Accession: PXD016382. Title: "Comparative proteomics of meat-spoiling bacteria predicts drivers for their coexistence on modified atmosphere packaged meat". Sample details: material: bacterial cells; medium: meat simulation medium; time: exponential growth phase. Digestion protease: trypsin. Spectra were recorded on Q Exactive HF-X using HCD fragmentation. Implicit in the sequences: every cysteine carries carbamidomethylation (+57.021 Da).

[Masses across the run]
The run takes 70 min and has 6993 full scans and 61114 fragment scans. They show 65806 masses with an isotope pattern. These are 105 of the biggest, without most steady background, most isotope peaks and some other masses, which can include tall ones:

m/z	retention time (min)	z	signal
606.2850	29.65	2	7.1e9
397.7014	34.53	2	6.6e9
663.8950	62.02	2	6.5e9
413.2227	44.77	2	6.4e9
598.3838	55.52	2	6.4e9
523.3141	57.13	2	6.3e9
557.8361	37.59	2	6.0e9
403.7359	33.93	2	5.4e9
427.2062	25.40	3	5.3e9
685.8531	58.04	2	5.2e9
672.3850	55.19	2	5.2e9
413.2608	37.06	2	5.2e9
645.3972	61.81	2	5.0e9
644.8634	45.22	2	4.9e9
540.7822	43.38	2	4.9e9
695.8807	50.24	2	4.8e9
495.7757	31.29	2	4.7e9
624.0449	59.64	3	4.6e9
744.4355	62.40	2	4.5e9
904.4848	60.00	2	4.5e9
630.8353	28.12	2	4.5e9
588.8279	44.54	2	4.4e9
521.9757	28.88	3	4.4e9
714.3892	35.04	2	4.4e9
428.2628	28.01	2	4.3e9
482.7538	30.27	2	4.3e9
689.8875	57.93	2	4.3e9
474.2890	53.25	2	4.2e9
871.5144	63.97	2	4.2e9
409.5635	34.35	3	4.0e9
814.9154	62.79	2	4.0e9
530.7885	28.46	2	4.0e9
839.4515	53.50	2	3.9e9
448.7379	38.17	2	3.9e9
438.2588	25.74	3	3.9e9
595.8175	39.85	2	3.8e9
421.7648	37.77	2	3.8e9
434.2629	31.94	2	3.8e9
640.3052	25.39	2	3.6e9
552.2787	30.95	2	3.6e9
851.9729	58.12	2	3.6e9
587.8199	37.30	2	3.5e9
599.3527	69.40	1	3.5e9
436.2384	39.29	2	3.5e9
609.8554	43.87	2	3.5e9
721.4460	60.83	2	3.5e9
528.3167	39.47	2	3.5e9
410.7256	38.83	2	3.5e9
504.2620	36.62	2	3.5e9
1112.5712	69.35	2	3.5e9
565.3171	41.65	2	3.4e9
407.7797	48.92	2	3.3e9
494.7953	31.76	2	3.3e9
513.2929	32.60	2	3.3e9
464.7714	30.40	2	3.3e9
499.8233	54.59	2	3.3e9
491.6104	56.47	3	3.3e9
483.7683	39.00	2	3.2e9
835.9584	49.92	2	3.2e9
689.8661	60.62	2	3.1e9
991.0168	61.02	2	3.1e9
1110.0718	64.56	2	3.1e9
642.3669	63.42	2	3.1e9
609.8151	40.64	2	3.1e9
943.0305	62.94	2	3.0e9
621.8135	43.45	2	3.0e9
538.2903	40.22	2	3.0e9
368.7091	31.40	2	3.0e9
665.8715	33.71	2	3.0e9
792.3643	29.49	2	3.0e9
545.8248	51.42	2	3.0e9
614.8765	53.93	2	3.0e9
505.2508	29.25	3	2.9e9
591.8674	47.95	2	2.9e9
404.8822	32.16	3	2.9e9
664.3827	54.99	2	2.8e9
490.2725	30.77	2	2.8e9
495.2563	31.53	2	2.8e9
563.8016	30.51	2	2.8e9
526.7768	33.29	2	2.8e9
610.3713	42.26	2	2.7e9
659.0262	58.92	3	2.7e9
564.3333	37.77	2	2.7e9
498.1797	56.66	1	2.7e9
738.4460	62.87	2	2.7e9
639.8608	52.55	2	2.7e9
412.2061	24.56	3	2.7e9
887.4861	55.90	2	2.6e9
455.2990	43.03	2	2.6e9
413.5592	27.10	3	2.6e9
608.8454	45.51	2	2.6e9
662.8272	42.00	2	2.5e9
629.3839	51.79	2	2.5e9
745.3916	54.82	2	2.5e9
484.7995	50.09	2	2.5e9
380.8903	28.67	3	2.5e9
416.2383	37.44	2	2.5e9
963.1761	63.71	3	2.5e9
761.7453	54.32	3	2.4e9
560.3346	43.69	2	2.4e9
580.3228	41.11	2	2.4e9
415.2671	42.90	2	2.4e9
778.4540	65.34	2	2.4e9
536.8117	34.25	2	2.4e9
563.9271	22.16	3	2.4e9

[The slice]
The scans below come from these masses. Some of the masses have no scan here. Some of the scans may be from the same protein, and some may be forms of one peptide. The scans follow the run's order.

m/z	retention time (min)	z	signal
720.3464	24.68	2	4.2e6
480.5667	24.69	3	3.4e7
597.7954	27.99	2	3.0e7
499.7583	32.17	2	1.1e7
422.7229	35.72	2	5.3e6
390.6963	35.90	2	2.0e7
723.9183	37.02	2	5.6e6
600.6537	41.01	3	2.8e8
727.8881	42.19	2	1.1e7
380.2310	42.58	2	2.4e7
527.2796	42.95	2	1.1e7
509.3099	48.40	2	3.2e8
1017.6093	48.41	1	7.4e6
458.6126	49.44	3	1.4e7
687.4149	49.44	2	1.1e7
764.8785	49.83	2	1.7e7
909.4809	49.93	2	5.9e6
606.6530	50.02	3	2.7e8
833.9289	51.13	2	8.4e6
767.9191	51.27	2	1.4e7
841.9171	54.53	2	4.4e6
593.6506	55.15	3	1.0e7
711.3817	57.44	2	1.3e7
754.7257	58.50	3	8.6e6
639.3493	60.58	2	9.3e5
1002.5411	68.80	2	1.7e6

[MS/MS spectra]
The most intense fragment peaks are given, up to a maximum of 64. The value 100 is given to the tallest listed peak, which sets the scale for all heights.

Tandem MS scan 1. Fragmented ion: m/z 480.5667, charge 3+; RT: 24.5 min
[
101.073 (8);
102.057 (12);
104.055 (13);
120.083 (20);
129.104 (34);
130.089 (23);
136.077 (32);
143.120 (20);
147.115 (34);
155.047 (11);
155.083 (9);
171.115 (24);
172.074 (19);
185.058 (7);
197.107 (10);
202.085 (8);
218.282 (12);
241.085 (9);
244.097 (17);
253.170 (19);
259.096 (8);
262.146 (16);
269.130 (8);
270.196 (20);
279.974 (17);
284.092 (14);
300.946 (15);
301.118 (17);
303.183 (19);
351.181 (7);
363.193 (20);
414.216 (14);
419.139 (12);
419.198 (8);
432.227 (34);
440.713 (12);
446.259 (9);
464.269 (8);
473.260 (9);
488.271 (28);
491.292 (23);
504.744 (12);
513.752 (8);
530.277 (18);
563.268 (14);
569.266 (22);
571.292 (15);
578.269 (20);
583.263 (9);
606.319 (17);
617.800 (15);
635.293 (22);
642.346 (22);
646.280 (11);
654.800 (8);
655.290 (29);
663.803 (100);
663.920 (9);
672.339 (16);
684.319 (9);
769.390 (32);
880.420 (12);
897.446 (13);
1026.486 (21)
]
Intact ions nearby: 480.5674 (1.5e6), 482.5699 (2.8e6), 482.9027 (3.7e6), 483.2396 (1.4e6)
Peak assignments:
147.115	y1
262.146	y2
363.193	y3
491.292	y4
606.319	y5
769.390	y6
897.446	y7
1026.486	y8
513.752	y8(2+)
578.269	y9(2+)
635.293	y10(2+)
663.803	y11(2+)
171.115	b2
129.104	y1-H2O
130.089	y1-NH3
880.420	y7-NH3
440.713	y7-NH3(2+)
504.744	y8-H2O(2+)
569.266	y9-H2O(2+)
654.800	y11-H2O(2+)
655.290	y11-NH3(2+)
143.120	a2
172.074	int(GN)
241.085	int(EE-H2O)
244.097	int(NE)
259.096	int(EE)
301.118	int(GNE)
101.073	Imm-Q
102.057	Imm-E
136.077	Imm-Y
Suggested sequence: LGNEEQYDKTDK
Match confidence: 0.99
Source protein: Maltodextrin-binding protein (MX635_04035, A0AAW8R9B7)

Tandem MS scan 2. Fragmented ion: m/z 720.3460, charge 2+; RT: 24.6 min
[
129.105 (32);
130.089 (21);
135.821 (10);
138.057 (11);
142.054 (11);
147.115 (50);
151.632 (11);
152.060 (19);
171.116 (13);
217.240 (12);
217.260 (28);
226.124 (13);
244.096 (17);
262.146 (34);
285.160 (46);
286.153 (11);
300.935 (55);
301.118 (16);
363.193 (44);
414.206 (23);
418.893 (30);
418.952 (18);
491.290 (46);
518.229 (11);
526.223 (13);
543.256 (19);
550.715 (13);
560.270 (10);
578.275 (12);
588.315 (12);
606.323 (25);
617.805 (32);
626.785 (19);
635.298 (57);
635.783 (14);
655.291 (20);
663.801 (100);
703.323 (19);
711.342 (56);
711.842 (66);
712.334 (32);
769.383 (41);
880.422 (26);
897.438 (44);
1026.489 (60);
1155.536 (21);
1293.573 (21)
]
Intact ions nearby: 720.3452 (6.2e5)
Same neutral mass as scan 1, in a different charge state and at about the same time. Recurring here: that scan's y4, y5, y6, y7, y8, y9(2+), y10(2+) and y11(2+).
Peak assignments:
147.115	y1
262.146	y2
363.193	y3
491.290	y4
606.323	y5
769.383	y6
897.438	y7
1026.489	y8
1155.536	y9
578.275	y9(2+)
635.298	y10(2+)
663.801	y11(2+)
171.116	b2
285.160	b3
414.206	b4
543.256	b5
1293.573	b11
129.105	y1-H2O
130.089	y1-NH3
588.315	y5-H2O
880.422	y7-NH3
626.785	y10-NH3(2+)
655.291	y11-NH3(2+)
526.223	b5-NH3
711.342	precursor-H2O(2+)
711.842	precursor-NH3(2+)
244.096	int(NE)
301.118	int(GNE)
Suggested sequence: LGNEEQYDKTDK
Match confidence: 0.99
Source protein: Maltodextrin-binding protein (MX635_04035, A0AAW8R9B7)

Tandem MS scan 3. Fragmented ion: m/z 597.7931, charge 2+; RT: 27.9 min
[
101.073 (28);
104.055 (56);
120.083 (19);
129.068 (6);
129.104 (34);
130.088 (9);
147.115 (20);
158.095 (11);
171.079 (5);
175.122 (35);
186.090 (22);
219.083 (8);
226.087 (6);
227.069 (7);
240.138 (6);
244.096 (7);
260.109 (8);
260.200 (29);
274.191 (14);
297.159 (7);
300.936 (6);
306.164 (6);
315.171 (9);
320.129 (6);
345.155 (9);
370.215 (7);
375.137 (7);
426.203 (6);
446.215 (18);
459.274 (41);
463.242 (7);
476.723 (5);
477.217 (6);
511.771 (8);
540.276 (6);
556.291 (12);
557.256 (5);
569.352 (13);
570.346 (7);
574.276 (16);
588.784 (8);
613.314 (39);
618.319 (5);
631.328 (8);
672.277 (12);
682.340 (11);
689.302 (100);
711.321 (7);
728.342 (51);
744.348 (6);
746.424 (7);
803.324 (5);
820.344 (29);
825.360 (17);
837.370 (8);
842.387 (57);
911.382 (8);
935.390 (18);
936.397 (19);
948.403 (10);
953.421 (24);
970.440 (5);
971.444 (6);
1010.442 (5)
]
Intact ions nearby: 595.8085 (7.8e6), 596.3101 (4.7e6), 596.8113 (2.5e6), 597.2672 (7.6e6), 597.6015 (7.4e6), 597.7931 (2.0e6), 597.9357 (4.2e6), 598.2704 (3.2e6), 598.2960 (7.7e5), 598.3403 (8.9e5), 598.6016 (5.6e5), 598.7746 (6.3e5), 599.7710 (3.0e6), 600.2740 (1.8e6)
Peak assignments:
147.115	y1
260.200	y2
618.319	y5
511.771	y8(2+)
320.129	b3
935.390	b8
129.104	y1-H2O
130.088	y1-NH3
588.784	precursor-H2O(2+)
120.083	Imm-F
936.397	b8+i
Suggested sequence: GDFEKENDIK
Match confidence: 0.99
Source protein: Maltodextrin-binding protein (MX635_04035, A0AAW8R9B7)

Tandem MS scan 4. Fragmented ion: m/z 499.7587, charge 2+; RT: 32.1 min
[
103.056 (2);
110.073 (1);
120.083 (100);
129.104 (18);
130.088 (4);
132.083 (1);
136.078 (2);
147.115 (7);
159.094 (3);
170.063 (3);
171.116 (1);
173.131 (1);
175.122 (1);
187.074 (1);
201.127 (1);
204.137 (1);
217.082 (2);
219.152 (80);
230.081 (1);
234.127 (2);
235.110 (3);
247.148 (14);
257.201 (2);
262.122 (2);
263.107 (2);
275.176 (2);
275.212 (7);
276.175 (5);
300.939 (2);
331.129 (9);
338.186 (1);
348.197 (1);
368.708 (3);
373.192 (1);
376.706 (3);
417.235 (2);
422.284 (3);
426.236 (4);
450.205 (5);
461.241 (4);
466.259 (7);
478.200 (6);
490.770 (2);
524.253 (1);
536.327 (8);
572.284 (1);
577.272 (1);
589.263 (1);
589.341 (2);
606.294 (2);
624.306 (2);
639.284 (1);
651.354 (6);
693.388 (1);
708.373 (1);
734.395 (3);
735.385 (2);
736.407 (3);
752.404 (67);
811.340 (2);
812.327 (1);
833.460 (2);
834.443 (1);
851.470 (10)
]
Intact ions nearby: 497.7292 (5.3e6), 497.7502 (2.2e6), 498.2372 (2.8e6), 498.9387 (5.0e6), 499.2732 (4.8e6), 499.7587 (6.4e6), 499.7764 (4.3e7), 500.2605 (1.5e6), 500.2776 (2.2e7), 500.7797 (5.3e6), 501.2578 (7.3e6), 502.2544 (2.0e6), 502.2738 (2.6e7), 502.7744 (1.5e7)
Peak assignments:
147.115	y1
204.137	y2
275.176	y3
461.241	y5
589.341	y6
736.407	y7
368.708	y7(2+)
263.107	b2
129.104	y1-H2O
130.088	y1-NH3
235.110	a2
120.083	Imm-F
Suggested sequence: FDFKGEAGK
Match confidence: 0.99
Source protein: Maltodextrin-binding protein (MX635_04035, A0AAW8R9B7)
Apparently also in the isolation window: FVTDNFKK (2+), giving b2 247.148, y2 275.212, b3 348.197, y3 422.284, y4 536.327, b5 577.272, y5 651.354, y6 752.404, y7 851.470

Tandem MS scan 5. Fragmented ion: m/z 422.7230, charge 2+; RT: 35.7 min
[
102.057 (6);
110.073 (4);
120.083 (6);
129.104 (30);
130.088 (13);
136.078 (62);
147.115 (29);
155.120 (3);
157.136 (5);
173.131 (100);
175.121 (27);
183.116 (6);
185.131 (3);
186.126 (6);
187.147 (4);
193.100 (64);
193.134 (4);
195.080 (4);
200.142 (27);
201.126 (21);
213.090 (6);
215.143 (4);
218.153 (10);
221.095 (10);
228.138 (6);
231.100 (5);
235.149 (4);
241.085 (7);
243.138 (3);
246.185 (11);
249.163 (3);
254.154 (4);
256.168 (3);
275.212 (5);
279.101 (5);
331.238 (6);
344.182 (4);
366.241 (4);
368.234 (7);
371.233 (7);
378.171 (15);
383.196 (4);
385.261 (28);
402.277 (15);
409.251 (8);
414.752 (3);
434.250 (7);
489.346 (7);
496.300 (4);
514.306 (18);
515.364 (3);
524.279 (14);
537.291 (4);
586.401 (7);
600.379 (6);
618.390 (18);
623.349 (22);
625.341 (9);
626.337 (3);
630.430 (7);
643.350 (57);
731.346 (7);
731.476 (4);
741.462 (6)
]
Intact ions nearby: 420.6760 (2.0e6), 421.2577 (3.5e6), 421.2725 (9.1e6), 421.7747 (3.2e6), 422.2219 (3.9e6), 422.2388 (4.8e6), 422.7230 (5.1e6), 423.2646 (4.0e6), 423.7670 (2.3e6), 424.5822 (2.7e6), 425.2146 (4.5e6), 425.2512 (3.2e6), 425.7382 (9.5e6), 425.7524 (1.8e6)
Peak assignments:
147.115	y1
246.185	y2
409.251	y3
524.279	y4
623.349	y5
221.095	b2
129.104	y1-H2O
130.088	y1-NH3
193.100	a2
378.171	int(YVD)
136.078	Imm-Y
Suggested sequence: GYVDYVK selected as M+1
Match confidence: 0.99
Source protein: Maltodextrin-binding protein (MX635_04035, A0AAW8R9B7)

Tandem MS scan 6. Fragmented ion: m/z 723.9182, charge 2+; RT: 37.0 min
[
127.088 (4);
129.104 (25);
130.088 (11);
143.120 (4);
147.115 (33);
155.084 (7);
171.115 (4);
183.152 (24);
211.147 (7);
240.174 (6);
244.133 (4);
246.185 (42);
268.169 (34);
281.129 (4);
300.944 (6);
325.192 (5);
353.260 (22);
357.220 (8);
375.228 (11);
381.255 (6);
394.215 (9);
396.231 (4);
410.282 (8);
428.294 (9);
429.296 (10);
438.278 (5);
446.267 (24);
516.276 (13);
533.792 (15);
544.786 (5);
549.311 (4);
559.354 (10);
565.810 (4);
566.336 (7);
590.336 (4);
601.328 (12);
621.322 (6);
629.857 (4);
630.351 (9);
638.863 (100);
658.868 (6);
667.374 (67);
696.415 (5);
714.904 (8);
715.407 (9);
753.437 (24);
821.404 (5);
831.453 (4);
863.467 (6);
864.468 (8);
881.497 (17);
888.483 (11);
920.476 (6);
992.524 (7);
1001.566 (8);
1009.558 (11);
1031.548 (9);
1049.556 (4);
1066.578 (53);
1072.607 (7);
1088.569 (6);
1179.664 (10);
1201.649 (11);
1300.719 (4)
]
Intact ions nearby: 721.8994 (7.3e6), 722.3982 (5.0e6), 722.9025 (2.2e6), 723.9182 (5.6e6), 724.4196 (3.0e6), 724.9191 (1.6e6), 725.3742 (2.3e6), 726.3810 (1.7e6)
Peak assignments:
147.115	y1
246.185	y2
375.228	y3
446.267	y4
559.354	y5
696.415	y6
753.437	y7
881.497	y8
1009.558	y9
1066.578	y10
533.792	y10(2+)
1179.664	y11
590.336	y11(2+)
638.863	y12(2+)
667.374	y13(2+)
171.115	b2
268.169	b3
381.255	b4
438.278	b5
566.336	b6
888.483	b9
1001.566	b10
1072.607	b11
1201.649	b12
601.328	b12(2+)
1300.719	b13
129.104	y1-H2O
130.088	y1-NH3
357.220	y3-H2O
864.468	y8-NH3
992.524	y9-NH3
1049.556	y10-NH3
629.857	y12-H2O(2+)
630.351	y12-NH3(2+)
549.311	b6-NH3
143.120	a2
240.174	a3
353.260	a4
410.282	a5
715.407	precursor-NH3(2+)
127.088	int(GP-CO)
155.084	int(GP)
183.152	int(PL-CO)
211.147	int(PL)
325.192	int(GPLG)
396.231	int(PLGQ)
Suggested sequence: IGPLGQQGHIAEVK
Match confidence: 0.70
Also possible: IGPLGQQGHLAEVK, 0.25
Source protein: Maltodextrin-binding protein (MX635_04035, A0AAW8R9B7)

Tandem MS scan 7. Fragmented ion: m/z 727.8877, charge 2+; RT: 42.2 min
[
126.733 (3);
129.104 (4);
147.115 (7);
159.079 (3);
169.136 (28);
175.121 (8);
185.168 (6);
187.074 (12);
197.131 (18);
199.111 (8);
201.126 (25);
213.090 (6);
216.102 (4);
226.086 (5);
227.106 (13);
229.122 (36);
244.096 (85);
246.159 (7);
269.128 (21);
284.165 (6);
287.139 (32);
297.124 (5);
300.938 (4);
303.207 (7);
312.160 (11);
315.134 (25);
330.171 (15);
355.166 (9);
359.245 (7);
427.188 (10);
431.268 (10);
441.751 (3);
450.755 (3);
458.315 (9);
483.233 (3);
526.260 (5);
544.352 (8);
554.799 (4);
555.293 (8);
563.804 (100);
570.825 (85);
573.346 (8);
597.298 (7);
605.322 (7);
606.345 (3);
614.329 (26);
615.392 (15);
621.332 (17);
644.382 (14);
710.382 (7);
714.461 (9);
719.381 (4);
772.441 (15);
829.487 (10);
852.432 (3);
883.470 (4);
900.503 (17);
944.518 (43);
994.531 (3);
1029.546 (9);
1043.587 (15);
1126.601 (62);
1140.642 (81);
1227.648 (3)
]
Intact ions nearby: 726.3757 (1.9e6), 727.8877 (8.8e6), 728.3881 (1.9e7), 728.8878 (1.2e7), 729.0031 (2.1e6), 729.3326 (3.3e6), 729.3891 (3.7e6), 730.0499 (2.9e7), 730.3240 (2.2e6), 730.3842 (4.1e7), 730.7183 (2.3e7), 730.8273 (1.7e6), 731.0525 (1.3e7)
Peak assignments:
147.115	y1
303.207	y3
431.268	y4
544.352	y5
615.392	y6
714.461	y7
829.487	y8
944.518	y9
1043.587	y10
1140.642	y11
570.825	y11(2+)
606.345	y12(2+)
187.074	b2
244.096	b3
315.134	b4
129.104	y1-H2O
226.086	b3-H2O
297.124	b4-H2O
159.079	a2
216.102	a3
287.139	a4
719.381	precursor-NH3(2+)
169.136	int(PV-CO)
197.131	int(PV)
312.160	int(PVD)
427.188	int(PVDD)
526.260	int(PVDDV)
597.298	int(PVDDVA)
Suggested sequence: AN(deam)GAPVDDVAIQGVK
Match confidence: 0.99
Source protein: PTS system mannose/fructose/sorbose family transporter subunit IID (MX635_12645, A0AAW8RFJ0)

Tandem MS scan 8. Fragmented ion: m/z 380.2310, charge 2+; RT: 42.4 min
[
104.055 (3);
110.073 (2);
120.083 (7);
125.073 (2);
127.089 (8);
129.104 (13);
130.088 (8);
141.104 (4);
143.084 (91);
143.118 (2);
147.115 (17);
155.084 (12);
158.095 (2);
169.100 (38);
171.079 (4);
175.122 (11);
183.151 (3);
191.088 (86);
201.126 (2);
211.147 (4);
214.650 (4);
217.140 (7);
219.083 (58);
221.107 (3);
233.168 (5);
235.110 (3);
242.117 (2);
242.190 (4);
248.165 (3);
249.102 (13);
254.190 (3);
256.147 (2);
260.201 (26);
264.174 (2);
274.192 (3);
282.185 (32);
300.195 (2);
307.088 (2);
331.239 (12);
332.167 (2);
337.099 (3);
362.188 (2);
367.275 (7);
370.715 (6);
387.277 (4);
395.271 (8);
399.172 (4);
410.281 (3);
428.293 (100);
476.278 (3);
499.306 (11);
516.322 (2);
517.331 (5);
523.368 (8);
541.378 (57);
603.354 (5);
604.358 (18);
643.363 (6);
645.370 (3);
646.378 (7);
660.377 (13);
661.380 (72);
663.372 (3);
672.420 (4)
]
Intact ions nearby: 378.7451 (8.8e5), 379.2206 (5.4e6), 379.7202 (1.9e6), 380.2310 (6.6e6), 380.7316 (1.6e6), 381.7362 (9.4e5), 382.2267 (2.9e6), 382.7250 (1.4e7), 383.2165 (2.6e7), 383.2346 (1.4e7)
Peak assignments:
147.115	y1
260.201	y2
331.239	y3
428.293	y4
214.650	y4(2+)
541.378	y5
672.420	y6
219.083	b2
332.167	b3
129.104	y1-H2O
130.088	y1-NH3
242.190	y2-H2O
410.281	y4-H2O
191.088	a2
141.104	int(PA-CO)
169.100	int(PA)
183.151	int(IP-CO)
211.147	int(IP)
282.185	int(IPA)
395.271	int(IPAI)
104.055	Imm-M
Suggested sequence: SMIPAIK
Match confidence: 0.99
Source protein: PTS system mannose/fructose/sorbose family transporter subunit IID (MX635_12645, A0AAW8RFJ0)

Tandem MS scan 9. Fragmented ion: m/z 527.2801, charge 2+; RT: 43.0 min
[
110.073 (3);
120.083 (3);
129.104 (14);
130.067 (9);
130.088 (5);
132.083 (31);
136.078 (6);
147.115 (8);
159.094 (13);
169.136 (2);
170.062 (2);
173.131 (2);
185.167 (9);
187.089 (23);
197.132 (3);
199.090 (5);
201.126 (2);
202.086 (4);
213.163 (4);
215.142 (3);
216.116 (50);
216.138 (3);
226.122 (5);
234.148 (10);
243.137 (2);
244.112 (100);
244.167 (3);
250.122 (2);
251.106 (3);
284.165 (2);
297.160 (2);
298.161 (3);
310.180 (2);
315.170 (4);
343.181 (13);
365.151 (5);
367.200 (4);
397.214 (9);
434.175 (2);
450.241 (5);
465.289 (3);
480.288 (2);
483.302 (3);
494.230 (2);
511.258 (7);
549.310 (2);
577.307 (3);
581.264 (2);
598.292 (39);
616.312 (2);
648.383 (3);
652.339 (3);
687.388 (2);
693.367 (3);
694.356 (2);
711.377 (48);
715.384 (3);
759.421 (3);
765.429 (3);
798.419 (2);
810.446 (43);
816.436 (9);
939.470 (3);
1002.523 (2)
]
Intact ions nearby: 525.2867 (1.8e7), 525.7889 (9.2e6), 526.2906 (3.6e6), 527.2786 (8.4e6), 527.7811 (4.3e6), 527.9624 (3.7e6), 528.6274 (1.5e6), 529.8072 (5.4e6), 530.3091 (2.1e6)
Peak assignments:
147.115	y1
234.148	y2
397.214	y3
511.258	y4
598.292	y5
711.377	y6
810.446	y7
244.112	b2
343.181	b3
129.104	y1-H2O
130.088	y1-NH3
216.138	y2-H2O
494.230	y4-NH3
581.264	y5-NH3
693.367	y6-H2O
694.356	y6-NH3
216.116	a2
173.131	int(IS-CO)
185.167	int(VI-CO)
201.126	int(IS)
202.086	int(SN)
213.163	int(VI)
251.106	int(YS)
297.160	int(ISN-H2O)
315.170	int(ISN)
365.151	int(SNY)
136.078	Imm-Y
159.094	Imm-W
Suggested sequence: GWVISNYSK
Match confidence: 0.99
Source protein: Maltodextrin-binding protein (MX635_04035, A0AAW8R9B7)

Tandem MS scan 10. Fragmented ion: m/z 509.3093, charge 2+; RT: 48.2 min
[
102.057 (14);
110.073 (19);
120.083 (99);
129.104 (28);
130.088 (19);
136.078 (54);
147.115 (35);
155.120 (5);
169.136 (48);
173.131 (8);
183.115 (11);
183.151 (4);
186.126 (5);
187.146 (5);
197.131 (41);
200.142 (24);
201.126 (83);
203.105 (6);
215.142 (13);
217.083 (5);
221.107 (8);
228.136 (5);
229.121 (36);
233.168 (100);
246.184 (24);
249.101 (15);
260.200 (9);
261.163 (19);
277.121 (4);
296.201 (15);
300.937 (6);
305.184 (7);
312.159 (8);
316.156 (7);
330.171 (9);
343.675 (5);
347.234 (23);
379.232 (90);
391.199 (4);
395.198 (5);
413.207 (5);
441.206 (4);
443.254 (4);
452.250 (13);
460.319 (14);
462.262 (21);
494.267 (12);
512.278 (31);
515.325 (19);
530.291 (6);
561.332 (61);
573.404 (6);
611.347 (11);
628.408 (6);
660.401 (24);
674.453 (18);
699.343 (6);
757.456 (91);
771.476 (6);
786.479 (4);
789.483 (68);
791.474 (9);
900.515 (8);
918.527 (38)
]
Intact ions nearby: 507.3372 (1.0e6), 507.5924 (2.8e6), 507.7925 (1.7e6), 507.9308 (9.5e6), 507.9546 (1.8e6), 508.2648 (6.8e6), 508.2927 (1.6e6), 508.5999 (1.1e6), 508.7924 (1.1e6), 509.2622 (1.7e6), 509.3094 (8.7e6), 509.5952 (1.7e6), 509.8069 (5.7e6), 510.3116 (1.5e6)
Peak assignments:
147.115	y1
246.184	y2
462.262	y4
561.332	y5
660.401	y6
757.456	y7
379.232	y7(2+)
261.163	b2
129.104	y1-H2O
130.088	y1-NH3
233.168	a2
169.136	int(PV-CO)
197.131	int(PV)
201.126	int(EV-CO)
217.083	int(SE)
229.121	int(EV)
296.201	int(PVV)
316.156	int(VSE)
512.278	int(PVVSE)
611.347	int(PVVSEV)
102.057	Imm-E
120.083	Imm-F
Suggested sequence: FLPVVSEVK
Match confidence: 0.99
Source protein: PTS system mannose/fructose/sorbose family transporter subunit IID (MX635_12645, A0AAW8RFJ0)

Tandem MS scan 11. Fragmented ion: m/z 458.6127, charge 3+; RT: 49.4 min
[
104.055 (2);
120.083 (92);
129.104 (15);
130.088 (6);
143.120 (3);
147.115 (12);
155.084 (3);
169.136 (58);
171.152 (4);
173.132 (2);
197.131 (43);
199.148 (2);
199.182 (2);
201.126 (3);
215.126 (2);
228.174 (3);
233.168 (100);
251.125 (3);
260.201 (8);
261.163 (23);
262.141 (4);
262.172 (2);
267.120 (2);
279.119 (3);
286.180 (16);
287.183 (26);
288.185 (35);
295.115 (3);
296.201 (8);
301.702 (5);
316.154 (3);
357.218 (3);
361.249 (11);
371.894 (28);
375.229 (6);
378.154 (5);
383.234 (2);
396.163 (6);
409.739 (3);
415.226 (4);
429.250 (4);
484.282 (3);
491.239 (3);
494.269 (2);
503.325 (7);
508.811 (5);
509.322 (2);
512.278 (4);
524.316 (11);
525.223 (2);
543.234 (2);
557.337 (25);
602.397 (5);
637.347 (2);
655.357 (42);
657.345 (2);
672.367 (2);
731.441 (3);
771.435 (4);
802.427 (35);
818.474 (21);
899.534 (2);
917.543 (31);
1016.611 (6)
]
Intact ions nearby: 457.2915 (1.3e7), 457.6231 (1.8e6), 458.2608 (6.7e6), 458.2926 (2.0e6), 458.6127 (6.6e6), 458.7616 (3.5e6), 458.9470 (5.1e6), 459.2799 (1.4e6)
Relative to scan 10, the neutral mass is about 356.21 Da heavier. The peaks in common include scan 10's b2 and y1. Shifted by that mass, divided by the ion's charge: scan 10's y2 to 602.397 (y5 here), y4 to 818.474 (y7 here), y5 to 917.543 (y8 here), y6 to 1016.611 (y9 here), y7(2+) to 557.337 (y10(2+) here).
Peak assignments:
147.115	y1
262.141	y2
375.229	y3
503.325	y4
602.397	y5
301.702	y5(2+)
731.441	y6
818.474	y7
409.739	y7(2+)
917.543	y8
1016.611	y9
508.811	y9(2+)
557.337	y10(2+)
371.894	y10(3+)
261.163	b2
129.104	y1-H2O
130.088	y1-NH3
357.218	y3-H2O
899.534	y8-H2O
233.168	a2
169.136	int(PV-CO)
171.152	int(VV-CO)
197.131	int(PV)
199.148	int(VV)
228.174	int(VK)
286.180	int(VVS)
296.201	int(PVV)
316.154	int(VSE)
383.234	int(PVVS)
415.226	int(VVSE)
512.278	int(PVVSE)
120.083	Imm-F
Suggested sequence: FLPVVSEVKLDK
Match confidence: 0.99
Source protein: PTS system mannose/fructose/sorbose family transporter subunit IID (MX635_12645, A0AAW8RFJ0)
Apparently also in the isolation window: IFMYTLK (2+), giving y2 260.201, y3 361.249, y4 524.316, y5 655.357, y6 802.427

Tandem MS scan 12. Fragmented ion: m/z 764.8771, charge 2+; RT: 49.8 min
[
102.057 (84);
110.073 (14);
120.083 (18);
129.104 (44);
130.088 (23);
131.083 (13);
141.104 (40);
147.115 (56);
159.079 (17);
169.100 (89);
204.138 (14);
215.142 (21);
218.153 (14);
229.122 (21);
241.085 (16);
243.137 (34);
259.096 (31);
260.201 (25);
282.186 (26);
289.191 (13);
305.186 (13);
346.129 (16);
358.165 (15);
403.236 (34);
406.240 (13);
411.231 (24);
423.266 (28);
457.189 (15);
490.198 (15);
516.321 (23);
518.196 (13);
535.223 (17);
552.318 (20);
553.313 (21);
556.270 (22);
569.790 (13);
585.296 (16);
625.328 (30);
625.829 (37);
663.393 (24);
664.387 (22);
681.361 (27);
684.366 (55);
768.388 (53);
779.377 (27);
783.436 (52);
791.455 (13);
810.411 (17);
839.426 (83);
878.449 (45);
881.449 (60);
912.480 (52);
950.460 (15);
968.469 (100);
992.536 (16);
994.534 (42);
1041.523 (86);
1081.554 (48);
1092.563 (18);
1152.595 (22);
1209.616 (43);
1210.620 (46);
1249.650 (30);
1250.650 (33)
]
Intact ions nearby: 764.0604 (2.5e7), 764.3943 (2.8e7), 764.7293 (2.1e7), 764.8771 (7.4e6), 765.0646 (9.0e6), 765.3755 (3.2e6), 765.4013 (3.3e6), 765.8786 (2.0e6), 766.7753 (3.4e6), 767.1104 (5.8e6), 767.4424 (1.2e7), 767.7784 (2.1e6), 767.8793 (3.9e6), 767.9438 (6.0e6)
Peak assignments:
147.115	y1
204.138	y2
305.186	y3
406.240	y4
681.361	y6
810.411	y7
881.449	y8
994.534	y9
159.079	b2
535.223	b5
129.104	y1-H2O
130.088	y1-NH3
518.196	b5-NH3
131.083	a2
102.057	Imm-E
120.083	Imm-F
Suggested sequence: SADNFIAEQFTTGK
Match confidence: 0.99
Source protein: Maltodextrin-binding protein (MX635_04035, A0AAW8R9B7)
Apparently also in the isolation window: KPTEEVVEEPAIEASEEYLK (3+), giving y2 260.201, y3 423.266, b5 585.296, b6 684.366, y6 768.388, b7 783.436, y7 839.426, b8 912.480, y8 968.469, b9 1041.523, y9 1081.554, y10 1152.595, b11 1209.616, y11 1249.650

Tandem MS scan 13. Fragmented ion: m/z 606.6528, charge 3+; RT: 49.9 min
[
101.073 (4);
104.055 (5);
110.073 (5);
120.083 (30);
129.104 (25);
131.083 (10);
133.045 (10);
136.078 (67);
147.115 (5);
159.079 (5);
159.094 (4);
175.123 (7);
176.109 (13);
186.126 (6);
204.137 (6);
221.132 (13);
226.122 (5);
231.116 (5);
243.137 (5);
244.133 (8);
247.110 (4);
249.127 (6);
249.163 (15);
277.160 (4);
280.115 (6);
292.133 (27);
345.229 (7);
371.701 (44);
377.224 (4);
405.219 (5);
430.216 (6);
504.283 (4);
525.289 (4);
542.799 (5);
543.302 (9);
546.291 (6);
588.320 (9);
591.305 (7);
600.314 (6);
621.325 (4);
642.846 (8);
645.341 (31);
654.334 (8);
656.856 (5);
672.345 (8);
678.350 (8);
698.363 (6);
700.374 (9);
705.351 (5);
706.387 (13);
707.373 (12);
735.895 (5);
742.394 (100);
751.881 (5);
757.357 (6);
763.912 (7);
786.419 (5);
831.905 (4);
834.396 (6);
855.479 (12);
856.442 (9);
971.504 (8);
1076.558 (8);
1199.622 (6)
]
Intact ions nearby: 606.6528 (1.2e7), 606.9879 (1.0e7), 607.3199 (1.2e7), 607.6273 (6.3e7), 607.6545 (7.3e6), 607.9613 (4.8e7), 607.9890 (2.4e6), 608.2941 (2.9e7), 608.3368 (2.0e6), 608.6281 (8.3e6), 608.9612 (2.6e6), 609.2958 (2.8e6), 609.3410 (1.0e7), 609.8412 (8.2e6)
Peak assignments:
175.123	y1
345.229	y3
588.320	y6
645.341	y7
742.394	y8
371.701	y8(2+)
855.479	y9
642.846	y12(2+)
707.373	y13(2+)
763.912	y14(2+)
292.133	b3
405.219	b4
1076.558	b9
698.363	y13-H2O(2+)
757.357	b15-NH3(2+)
101.073	a2
377.224	a4
243.137	int(IE)
244.133	int(DK)
249.163	int(YI-CO)
277.160	int(YI)
430.216	int(WDK)
543.302	int(WDKL)
136.078	Imm-Y
159.094	Imm-W
Suggested sequence: GAYIEWDKLPGGGEGIR
Match confidence: 0.99
Source protein: PTS system mannose/fructose/sorbose family transporter subunit IID (MX635_12645, A0AAW8RFJ0)

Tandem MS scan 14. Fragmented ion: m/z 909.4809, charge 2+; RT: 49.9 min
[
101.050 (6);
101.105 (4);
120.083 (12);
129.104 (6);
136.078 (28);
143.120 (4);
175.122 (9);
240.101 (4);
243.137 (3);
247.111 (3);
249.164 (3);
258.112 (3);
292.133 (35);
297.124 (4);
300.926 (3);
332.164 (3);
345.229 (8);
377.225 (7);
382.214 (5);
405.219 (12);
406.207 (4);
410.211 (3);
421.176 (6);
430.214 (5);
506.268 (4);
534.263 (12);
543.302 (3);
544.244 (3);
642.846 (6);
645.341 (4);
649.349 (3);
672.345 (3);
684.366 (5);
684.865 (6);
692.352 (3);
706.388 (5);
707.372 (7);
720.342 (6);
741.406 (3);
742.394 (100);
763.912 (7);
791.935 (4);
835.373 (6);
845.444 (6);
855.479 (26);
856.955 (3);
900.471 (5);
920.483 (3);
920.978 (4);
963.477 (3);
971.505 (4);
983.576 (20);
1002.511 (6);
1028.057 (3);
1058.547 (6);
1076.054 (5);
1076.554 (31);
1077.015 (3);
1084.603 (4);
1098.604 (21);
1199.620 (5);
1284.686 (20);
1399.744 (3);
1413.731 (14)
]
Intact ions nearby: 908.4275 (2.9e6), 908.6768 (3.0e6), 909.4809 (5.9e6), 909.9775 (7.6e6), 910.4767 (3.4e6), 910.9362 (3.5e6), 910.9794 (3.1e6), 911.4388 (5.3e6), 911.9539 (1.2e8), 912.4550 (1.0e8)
Same neutral mass as scan 13, in a different charge state and at about the same time. The peaks in common include that scan's y1, y3, y7, y8, y9, y12(2+), y13(2+) and y14(2+).
Peak assignments:
175.122	y1
345.229	y3
645.341	y7
742.394	y8
855.479	y9
983.576	y10
1098.604	y11
1284.686	y12
642.846	y12(2+)
1413.731	y13
707.372	y13(2+)
763.912	y14(2+)
845.444	y15(2+)
292.133	b3
405.219	b4
534.263	b5
720.342	b6
835.373	b7
963.477	b8
1076.554	b9
1058.547	b9-H2O
377.225	a4
506.268	a5
692.352	a6
900.471	precursor-H2O(2+)
243.137	int(IE)
430.214	int(WDK)
543.302	int(WDKL)
544.244	int(IEWD)
136.078	Imm-Y
Suggested sequence: GAYIEWDKLPGGGEGIR
Match confidence: 0.90
Source protein: PTS system mannose/fructose/sorbose family transporter subunit IID (MX635_12645, A0AAW8RFJ0)

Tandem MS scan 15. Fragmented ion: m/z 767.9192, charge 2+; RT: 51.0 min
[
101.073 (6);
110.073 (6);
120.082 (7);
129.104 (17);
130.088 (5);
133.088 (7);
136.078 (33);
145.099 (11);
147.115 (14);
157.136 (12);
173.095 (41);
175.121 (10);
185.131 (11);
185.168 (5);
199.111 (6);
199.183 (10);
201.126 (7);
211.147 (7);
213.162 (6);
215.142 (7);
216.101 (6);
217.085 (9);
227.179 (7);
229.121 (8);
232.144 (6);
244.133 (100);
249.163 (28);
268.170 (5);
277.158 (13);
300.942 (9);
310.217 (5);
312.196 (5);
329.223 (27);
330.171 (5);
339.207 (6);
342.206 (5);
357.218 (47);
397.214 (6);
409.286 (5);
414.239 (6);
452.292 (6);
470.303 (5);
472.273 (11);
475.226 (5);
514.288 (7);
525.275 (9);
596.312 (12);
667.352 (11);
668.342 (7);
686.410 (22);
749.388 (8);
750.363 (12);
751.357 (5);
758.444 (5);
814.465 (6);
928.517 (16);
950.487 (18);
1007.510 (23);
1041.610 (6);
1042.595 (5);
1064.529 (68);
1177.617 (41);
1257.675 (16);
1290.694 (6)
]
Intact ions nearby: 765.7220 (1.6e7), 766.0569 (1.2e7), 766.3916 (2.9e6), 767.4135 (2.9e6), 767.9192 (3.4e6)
Peak assignments:
147.115	y1
397.214	y3
525.275	y4
596.312	y5
667.352	y6
950.487	y8
1007.510	y9
1064.529	y10
1177.617	y11
1290.694	y12
173.095	b2
244.133	b3
357.218	b4
470.303	b5
129.104	y1-H2O
130.088	y1-NH3
339.207	b4-H2O
452.292	b5-H2O
145.099	a2
329.223	a4
157.136	int(AI-CO)
185.131	int(AI)
199.183	int(IL-CO)
216.101	int(QS)
227.179	int(IL)
101.073	Imm-Q
136.078	Imm-Y
Suggested sequence: TAAILGGPWAAQSYK selected as M+1
Match confidence: 0.99
Source protein: Maltodextrin-binding protein (MX635_04035, A0AAW8R9B7)

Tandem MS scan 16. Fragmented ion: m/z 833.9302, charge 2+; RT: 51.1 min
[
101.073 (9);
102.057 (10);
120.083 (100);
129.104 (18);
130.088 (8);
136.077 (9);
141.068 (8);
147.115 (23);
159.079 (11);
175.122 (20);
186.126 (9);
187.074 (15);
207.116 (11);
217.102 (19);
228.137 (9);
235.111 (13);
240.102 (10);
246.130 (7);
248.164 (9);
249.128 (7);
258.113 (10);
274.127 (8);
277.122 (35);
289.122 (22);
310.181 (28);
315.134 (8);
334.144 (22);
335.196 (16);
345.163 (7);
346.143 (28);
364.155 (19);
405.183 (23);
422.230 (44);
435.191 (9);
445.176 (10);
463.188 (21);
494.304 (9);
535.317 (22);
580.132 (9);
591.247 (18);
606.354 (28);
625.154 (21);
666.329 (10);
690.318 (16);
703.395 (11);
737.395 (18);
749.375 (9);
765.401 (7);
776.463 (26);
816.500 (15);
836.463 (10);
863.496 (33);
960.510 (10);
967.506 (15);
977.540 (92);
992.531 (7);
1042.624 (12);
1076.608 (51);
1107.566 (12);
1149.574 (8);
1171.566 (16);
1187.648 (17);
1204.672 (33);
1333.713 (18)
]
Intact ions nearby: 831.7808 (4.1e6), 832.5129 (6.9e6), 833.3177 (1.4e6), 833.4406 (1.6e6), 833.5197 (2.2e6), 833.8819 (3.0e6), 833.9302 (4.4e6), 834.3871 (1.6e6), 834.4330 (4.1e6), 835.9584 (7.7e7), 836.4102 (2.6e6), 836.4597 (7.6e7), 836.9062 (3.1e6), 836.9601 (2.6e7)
Peak assignments:
147.115	y1
248.164	y2
335.196	y3
422.230	y4
535.317	y5
606.354	y6
776.463	y8
863.496	y9
977.540	y10
1076.608	y11
1204.672	y12
1333.713	y13
187.074	b2
334.144	b3
463.188	b4
591.247	b5
690.318	b6
129.104	y1-H2O
130.088	y1-NH3
960.510	y10-NH3
1187.648	y12-NH3
445.176	b4-H2O
159.079	a2
435.191	a4
228.137	int(QV)
240.102	int(EQ-H2O)
249.128	int(FE-CO)
258.113	int(EQ)
277.122	int(FE)
405.183	int(FEQ)
101.073	Imm-Q
102.057	Imm-E
120.083	Imm-F
Suggested sequence: N(deam)AFEQVNSGLALSSTK
Match confidence: 0.99
Source protein: PTS system mannose/fructose/sorbose family transporter subunit IID (MX635_12645, A0AAW8RFJ0)

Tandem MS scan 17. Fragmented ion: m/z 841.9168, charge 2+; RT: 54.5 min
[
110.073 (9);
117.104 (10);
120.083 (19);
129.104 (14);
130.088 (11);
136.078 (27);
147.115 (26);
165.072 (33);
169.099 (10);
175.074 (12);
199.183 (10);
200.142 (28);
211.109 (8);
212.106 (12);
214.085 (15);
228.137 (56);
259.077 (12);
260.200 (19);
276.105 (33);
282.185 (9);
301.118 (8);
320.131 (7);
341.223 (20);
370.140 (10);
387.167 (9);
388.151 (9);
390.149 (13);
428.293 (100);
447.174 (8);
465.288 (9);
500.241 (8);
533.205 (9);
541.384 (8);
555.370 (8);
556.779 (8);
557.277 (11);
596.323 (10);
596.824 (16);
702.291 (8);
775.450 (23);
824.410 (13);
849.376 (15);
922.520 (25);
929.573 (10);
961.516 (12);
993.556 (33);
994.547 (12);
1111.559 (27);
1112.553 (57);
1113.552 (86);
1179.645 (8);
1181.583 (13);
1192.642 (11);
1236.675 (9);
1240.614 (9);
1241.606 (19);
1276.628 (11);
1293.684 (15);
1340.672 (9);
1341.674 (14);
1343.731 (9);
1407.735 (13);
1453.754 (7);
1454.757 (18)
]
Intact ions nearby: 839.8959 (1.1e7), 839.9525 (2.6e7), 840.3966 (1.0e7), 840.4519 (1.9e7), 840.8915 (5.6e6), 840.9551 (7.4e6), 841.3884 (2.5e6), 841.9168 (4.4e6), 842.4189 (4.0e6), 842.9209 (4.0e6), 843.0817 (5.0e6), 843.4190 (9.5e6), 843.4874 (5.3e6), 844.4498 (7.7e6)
Relative to scan 8, the neutral mass is about 923.37 Da heavier. The peaks in common include scan 8's y1, y2, y4 and y5.
Peak assignments:
147.115	y1
260.200	y2
428.293	y4
541.384	y5
775.450	y7
922.520	y8
993.556	y9
1179.645	y10
1236.675	y11
1293.684	y12
1407.735	y13
276.105	b2
390.149	b3
447.174	b4
129.104	y1-H2O
130.088	y1-NH3
1343.731	y13-CH4SO
212.106	b2-CH4SO
259.077	b2-NH3
282.185	int(IPA)
120.083	Imm-F
Suggested sequence: M(ox)QNGGWAFSM(ox)IPAIK
Match confidence: 0.99
Source protein: PTS system mannose/fructose/sorbose family transporter subunit IID (MX635_12645, A0AAW8RFJ0)

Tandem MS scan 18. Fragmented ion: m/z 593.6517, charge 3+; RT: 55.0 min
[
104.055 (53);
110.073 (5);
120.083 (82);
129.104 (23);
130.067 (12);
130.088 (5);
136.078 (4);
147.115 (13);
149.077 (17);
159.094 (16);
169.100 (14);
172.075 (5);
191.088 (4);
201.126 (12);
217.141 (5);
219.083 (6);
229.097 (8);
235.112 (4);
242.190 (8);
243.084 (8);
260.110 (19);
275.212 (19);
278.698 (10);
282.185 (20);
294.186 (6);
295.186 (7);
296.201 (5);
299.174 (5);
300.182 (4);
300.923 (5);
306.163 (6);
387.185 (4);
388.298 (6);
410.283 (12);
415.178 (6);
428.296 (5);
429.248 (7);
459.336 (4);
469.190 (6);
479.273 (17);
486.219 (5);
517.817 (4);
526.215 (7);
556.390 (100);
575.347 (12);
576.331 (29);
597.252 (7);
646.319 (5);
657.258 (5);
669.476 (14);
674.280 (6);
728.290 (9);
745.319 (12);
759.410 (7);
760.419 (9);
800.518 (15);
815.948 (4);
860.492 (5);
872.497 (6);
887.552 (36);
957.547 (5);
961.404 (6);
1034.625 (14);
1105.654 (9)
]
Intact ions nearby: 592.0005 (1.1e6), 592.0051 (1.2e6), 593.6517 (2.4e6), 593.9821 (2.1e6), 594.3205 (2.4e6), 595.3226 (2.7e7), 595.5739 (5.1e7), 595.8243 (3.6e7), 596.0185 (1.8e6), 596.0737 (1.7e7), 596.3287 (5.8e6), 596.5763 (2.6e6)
Peak assignments:
147.115	y1
275.212	y2
388.298	y3
459.336	y4
556.390	y5
278.698	y5(2+)
669.476	y6
800.518	y7
887.552	y8
1034.625	y9
517.817	y9(2+)
1105.654	y10
760.419	y14(2+)
260.110	b2
674.280	b6
745.319	b7
129.104	y1-H2O
130.088	y1-NH3
243.084	b2-NH3
657.258	b6-NH3
728.290	b7-NH3
961.404	b9-H2O
169.100	int(PA)
172.075	int(NG)
191.088	int(SM-CO)
219.083	int(SM)
229.097	int(NGG)
235.112	int(FS)
242.190	int(IK)
282.185	int(IPA)
410.283	int(PAIK)
415.178	int(NGGW)
104.055	Imm-M
120.083	Imm-F
159.094	Imm-W
Suggested sequence: MQNGGWAFSMIPAIKK
Match confidence: 0.99
Source protein: PTS system mannose/fructose/sorbose family transporter subunit IID (MX635_12645, A0AAW8RFJ0)

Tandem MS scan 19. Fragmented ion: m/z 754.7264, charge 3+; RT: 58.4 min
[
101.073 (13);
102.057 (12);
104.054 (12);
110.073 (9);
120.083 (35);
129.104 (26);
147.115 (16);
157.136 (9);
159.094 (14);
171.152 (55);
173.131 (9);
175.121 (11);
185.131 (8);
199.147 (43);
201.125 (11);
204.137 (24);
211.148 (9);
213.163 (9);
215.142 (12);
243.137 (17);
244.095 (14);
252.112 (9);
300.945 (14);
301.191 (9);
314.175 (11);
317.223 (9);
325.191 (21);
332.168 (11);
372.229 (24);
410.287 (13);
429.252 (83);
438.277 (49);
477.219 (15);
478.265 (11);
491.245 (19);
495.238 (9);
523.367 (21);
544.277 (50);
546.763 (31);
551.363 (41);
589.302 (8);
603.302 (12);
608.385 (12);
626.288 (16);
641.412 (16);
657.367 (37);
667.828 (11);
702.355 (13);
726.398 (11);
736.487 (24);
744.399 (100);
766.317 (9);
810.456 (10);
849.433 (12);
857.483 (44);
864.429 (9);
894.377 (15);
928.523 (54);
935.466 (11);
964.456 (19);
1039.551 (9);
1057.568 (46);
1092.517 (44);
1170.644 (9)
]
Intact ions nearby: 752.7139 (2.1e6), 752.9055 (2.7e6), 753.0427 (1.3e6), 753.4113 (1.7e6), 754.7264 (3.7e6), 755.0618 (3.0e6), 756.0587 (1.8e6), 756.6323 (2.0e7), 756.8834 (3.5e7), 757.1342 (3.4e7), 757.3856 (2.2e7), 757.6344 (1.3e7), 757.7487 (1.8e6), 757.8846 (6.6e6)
Peak assignments:
147.115	y1
204.137	y2
372.229	y4
429.252	y5
544.277	y6
657.367	y7
744.399	y8
857.483	y9
928.523	y10
1057.568	y11
1170.644	y12
199.147	b2
702.355	b6
849.433	b7
964.456	b8
1092.517	b9
546.763	b9(2+)
603.302	b10(2+)
667.828	b11(2+)
129.104	y1-H2O
1039.551	y11-H2O
438.277	b4-H2O
171.152	a2
157.136	int(AL-CO)
173.131	int(LS-CO)
185.131	int(AL)
201.125	int(LS)
215.142	int(LE-CO)
243.137	int(LE)
244.095	int(DQ)
314.175	int(LEA)
101.073	Imm-Q
102.057	Imm-E
104.054	Imm-M
120.083	Imm-F
Suggested sequence: VVEKDMFDQLEALSLDGPAGK
Match confidence: 0.99
Source protein: Maltodextrin-binding protein (MX635_04035, A0AAW8R9B7)

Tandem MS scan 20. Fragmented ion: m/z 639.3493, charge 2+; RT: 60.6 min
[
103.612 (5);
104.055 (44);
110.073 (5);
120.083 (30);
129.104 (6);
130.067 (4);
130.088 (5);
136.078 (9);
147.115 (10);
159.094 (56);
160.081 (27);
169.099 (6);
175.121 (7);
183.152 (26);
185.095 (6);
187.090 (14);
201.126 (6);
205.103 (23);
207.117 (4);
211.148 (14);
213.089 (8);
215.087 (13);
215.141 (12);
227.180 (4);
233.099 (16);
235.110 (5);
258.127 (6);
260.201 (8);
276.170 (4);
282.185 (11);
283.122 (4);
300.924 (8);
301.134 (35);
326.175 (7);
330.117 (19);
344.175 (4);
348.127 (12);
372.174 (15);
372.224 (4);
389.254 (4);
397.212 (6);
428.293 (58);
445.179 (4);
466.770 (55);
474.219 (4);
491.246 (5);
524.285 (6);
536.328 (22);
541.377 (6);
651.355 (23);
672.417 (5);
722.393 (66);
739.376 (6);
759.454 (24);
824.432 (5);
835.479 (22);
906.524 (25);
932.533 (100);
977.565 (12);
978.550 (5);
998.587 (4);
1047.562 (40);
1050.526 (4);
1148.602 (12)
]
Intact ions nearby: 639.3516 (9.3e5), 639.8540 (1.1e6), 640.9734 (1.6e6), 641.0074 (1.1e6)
Against scan 8, this peptide measures about 518.24 Da heavier. Shared peaks include scan 8's y1, y2, y4, y5 and y6.
Peak assignments:
147.115	y1
260.201	y2
428.293	y4
541.377	y5
672.417	y6
759.454	y7
906.524	y8
977.565	y9
301.134	b3
372.174	b4
129.104	y1-H2O
130.088	y1-NH3
283.122	b3-H2O
344.175	a4
282.185	int(IPA)
104.055	Imm-M
120.083	Imm-F
159.094	Imm-W
Suggested sequence: GGWAFSMIPAIK
Match confidence: 0.99
Source protein: PTS system mannose/fructose/sorbose family transporter subunit IID (MX635_12645, A0AAW8RFJ0)

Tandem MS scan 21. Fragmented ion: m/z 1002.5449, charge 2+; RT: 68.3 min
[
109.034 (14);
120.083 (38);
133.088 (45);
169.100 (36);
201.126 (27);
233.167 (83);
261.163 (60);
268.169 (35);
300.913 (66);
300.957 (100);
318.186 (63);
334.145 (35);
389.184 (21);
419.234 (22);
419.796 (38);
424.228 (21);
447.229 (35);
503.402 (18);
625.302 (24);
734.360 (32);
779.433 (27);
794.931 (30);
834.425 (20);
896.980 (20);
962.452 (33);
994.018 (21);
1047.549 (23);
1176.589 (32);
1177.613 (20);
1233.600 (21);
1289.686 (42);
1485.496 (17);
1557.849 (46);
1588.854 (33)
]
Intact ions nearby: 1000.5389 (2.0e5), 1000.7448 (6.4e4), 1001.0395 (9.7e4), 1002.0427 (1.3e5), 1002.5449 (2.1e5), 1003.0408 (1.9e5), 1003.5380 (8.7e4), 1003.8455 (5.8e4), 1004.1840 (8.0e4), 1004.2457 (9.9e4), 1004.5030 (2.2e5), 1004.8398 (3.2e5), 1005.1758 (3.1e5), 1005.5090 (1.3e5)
Peak assignments:
424.228	y3
734.360	y5
1047.549	y8
1176.589	y9
1289.686	y10
261.163	b2
318.186	b3
447.229	b4
233.167	a2
419.234	a4
268.169	int(PAV)
334.145	int(FGE)
120.083	Imm-F
Suggested sequence: IFGEPAVIETLVFYYNK selected as M+1
Match confidence: 0.90
Source protein: Maltodextrin-binding protein (MX635_04035, A0AAW8R9B7)

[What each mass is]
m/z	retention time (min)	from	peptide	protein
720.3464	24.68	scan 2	LGNEEQYDKTDK	Maltodextrin-binding protein (A0AAW8R9B7)
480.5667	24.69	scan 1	LGNEEQYDKTDK	Maltodextrin-binding protein (A0AAW8R9B7)
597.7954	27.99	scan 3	GDFEKENDIK	Maltodextrin-binding protein (A0AAW8R9B7)
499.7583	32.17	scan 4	FDFKGEAGK	Maltodextrin-binding protein (A0AAW8R9B7)
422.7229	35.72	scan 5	GYVDYVK selected as M+1	Maltodextrin-binding protein (A0AAW8R9B7)
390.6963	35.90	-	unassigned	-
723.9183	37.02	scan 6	IGPLGQQGHIAEVK (I or L uncertain)	Maltodextrin-binding protein (A0AAW8R9B7)
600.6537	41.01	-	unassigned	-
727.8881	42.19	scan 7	AN(deam)GAPVDDVAIQGVK	PTS system mannose/fructose/sorbose family transporter subunit IID (A0AAW8RFJ0)
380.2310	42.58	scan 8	SMIPAIK	PTS system mannose/fructose/sorbose family transporter subunit IID (A0AAW8RFJ0)
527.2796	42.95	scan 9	GWVISNYSK	Maltodextrin-binding protein (A0AAW8R9B7)
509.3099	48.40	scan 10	FLPVVSEVK	PTS system mannose/fructose/sorbose family transporter subunit IID (A0AAW8RFJ0)
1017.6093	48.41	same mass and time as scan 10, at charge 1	FLPVVSEVK	PTS system mannose/fructose/sorbose family transporter subunit IID (A0AAW8RFJ0)
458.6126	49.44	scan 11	FLPVVSEVKLDK	PTS system mannose/fructose/sorbose family transporter subunit IID (A0AAW8RFJ0)
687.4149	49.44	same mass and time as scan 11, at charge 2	FLPVVSEVKLDK	PTS system mannose/fructose/sorbose family transporter subunit IID (A0AAW8RFJ0)
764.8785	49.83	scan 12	SADNFIAEQFTTGK	Maltodextrin-binding protein (A0AAW8R9B7)
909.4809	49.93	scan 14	GAYIEWDKLPGGGEGIR	PTS system mannose/fructose/sorbose family transporter subunit IID (A0AAW8RFJ0)
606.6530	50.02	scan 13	GAYIEWDKLPGGGEGIR	PTS system mannose/fructose/sorbose family transporter subunit IID (A0AAW8RFJ0)
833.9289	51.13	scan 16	N(deam)AFEQVNSGLALSSTK	PTS system mannose/fructose/sorbose family transporter subunit IID (A0AAW8RFJ0)
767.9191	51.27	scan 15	TAAILGGPWAAQSYK selected as M+1	Maltodextrin-binding protein (A0AAW8R9B7)
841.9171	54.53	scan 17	M(ox)QNGGWAFSM(ox)IPAIK	PTS system mannose/fructose/sorbose family transporter subunit IID (A0AAW8RFJ0)
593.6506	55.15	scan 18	MQNGGWAFSMIPAIKK	PTS system mannose/fructose/sorbose family transporter subunit IID (A0AAW8RFJ0)
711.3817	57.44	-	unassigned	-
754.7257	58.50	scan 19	VVEKDMFDQLEALSLDGPAGK	Maltodextrin-binding protein (A0AAW8R9B7)
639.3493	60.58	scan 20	GGWAFSMIPAIK	PTS system mannose/fructose/sorbose family transporter subunit IID (A0AAW8RFJ0)
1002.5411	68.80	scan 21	IFGEPAVIETLVFYYNK selected as M+1	Maltodextrin-binding protein (A0AAW8R9B7)

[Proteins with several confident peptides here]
- Scans 1, 2, 3, 4, 5, 6, 9, 12, 15, 19 and 21: 10 peptides of Maltodextrin-binding protein (MX635_04035, A0AAW8R9B7). These scans cover residues 49-55, 59-68, 71-91, 103-128, 137-153, 175-183, 250-278 and 306-314 of its 421 residues.
- Scans 7, 8, 10, 11, 13, 14, 16, 17, 18 and 20: 9 peptides of PTS system mannose/fructose/sorbose family transporter subunit IID (MX635_12645, A0AAW8RFJ0). These scans cover residues 33-48, 89-103 and 207-251 of its 305 residues.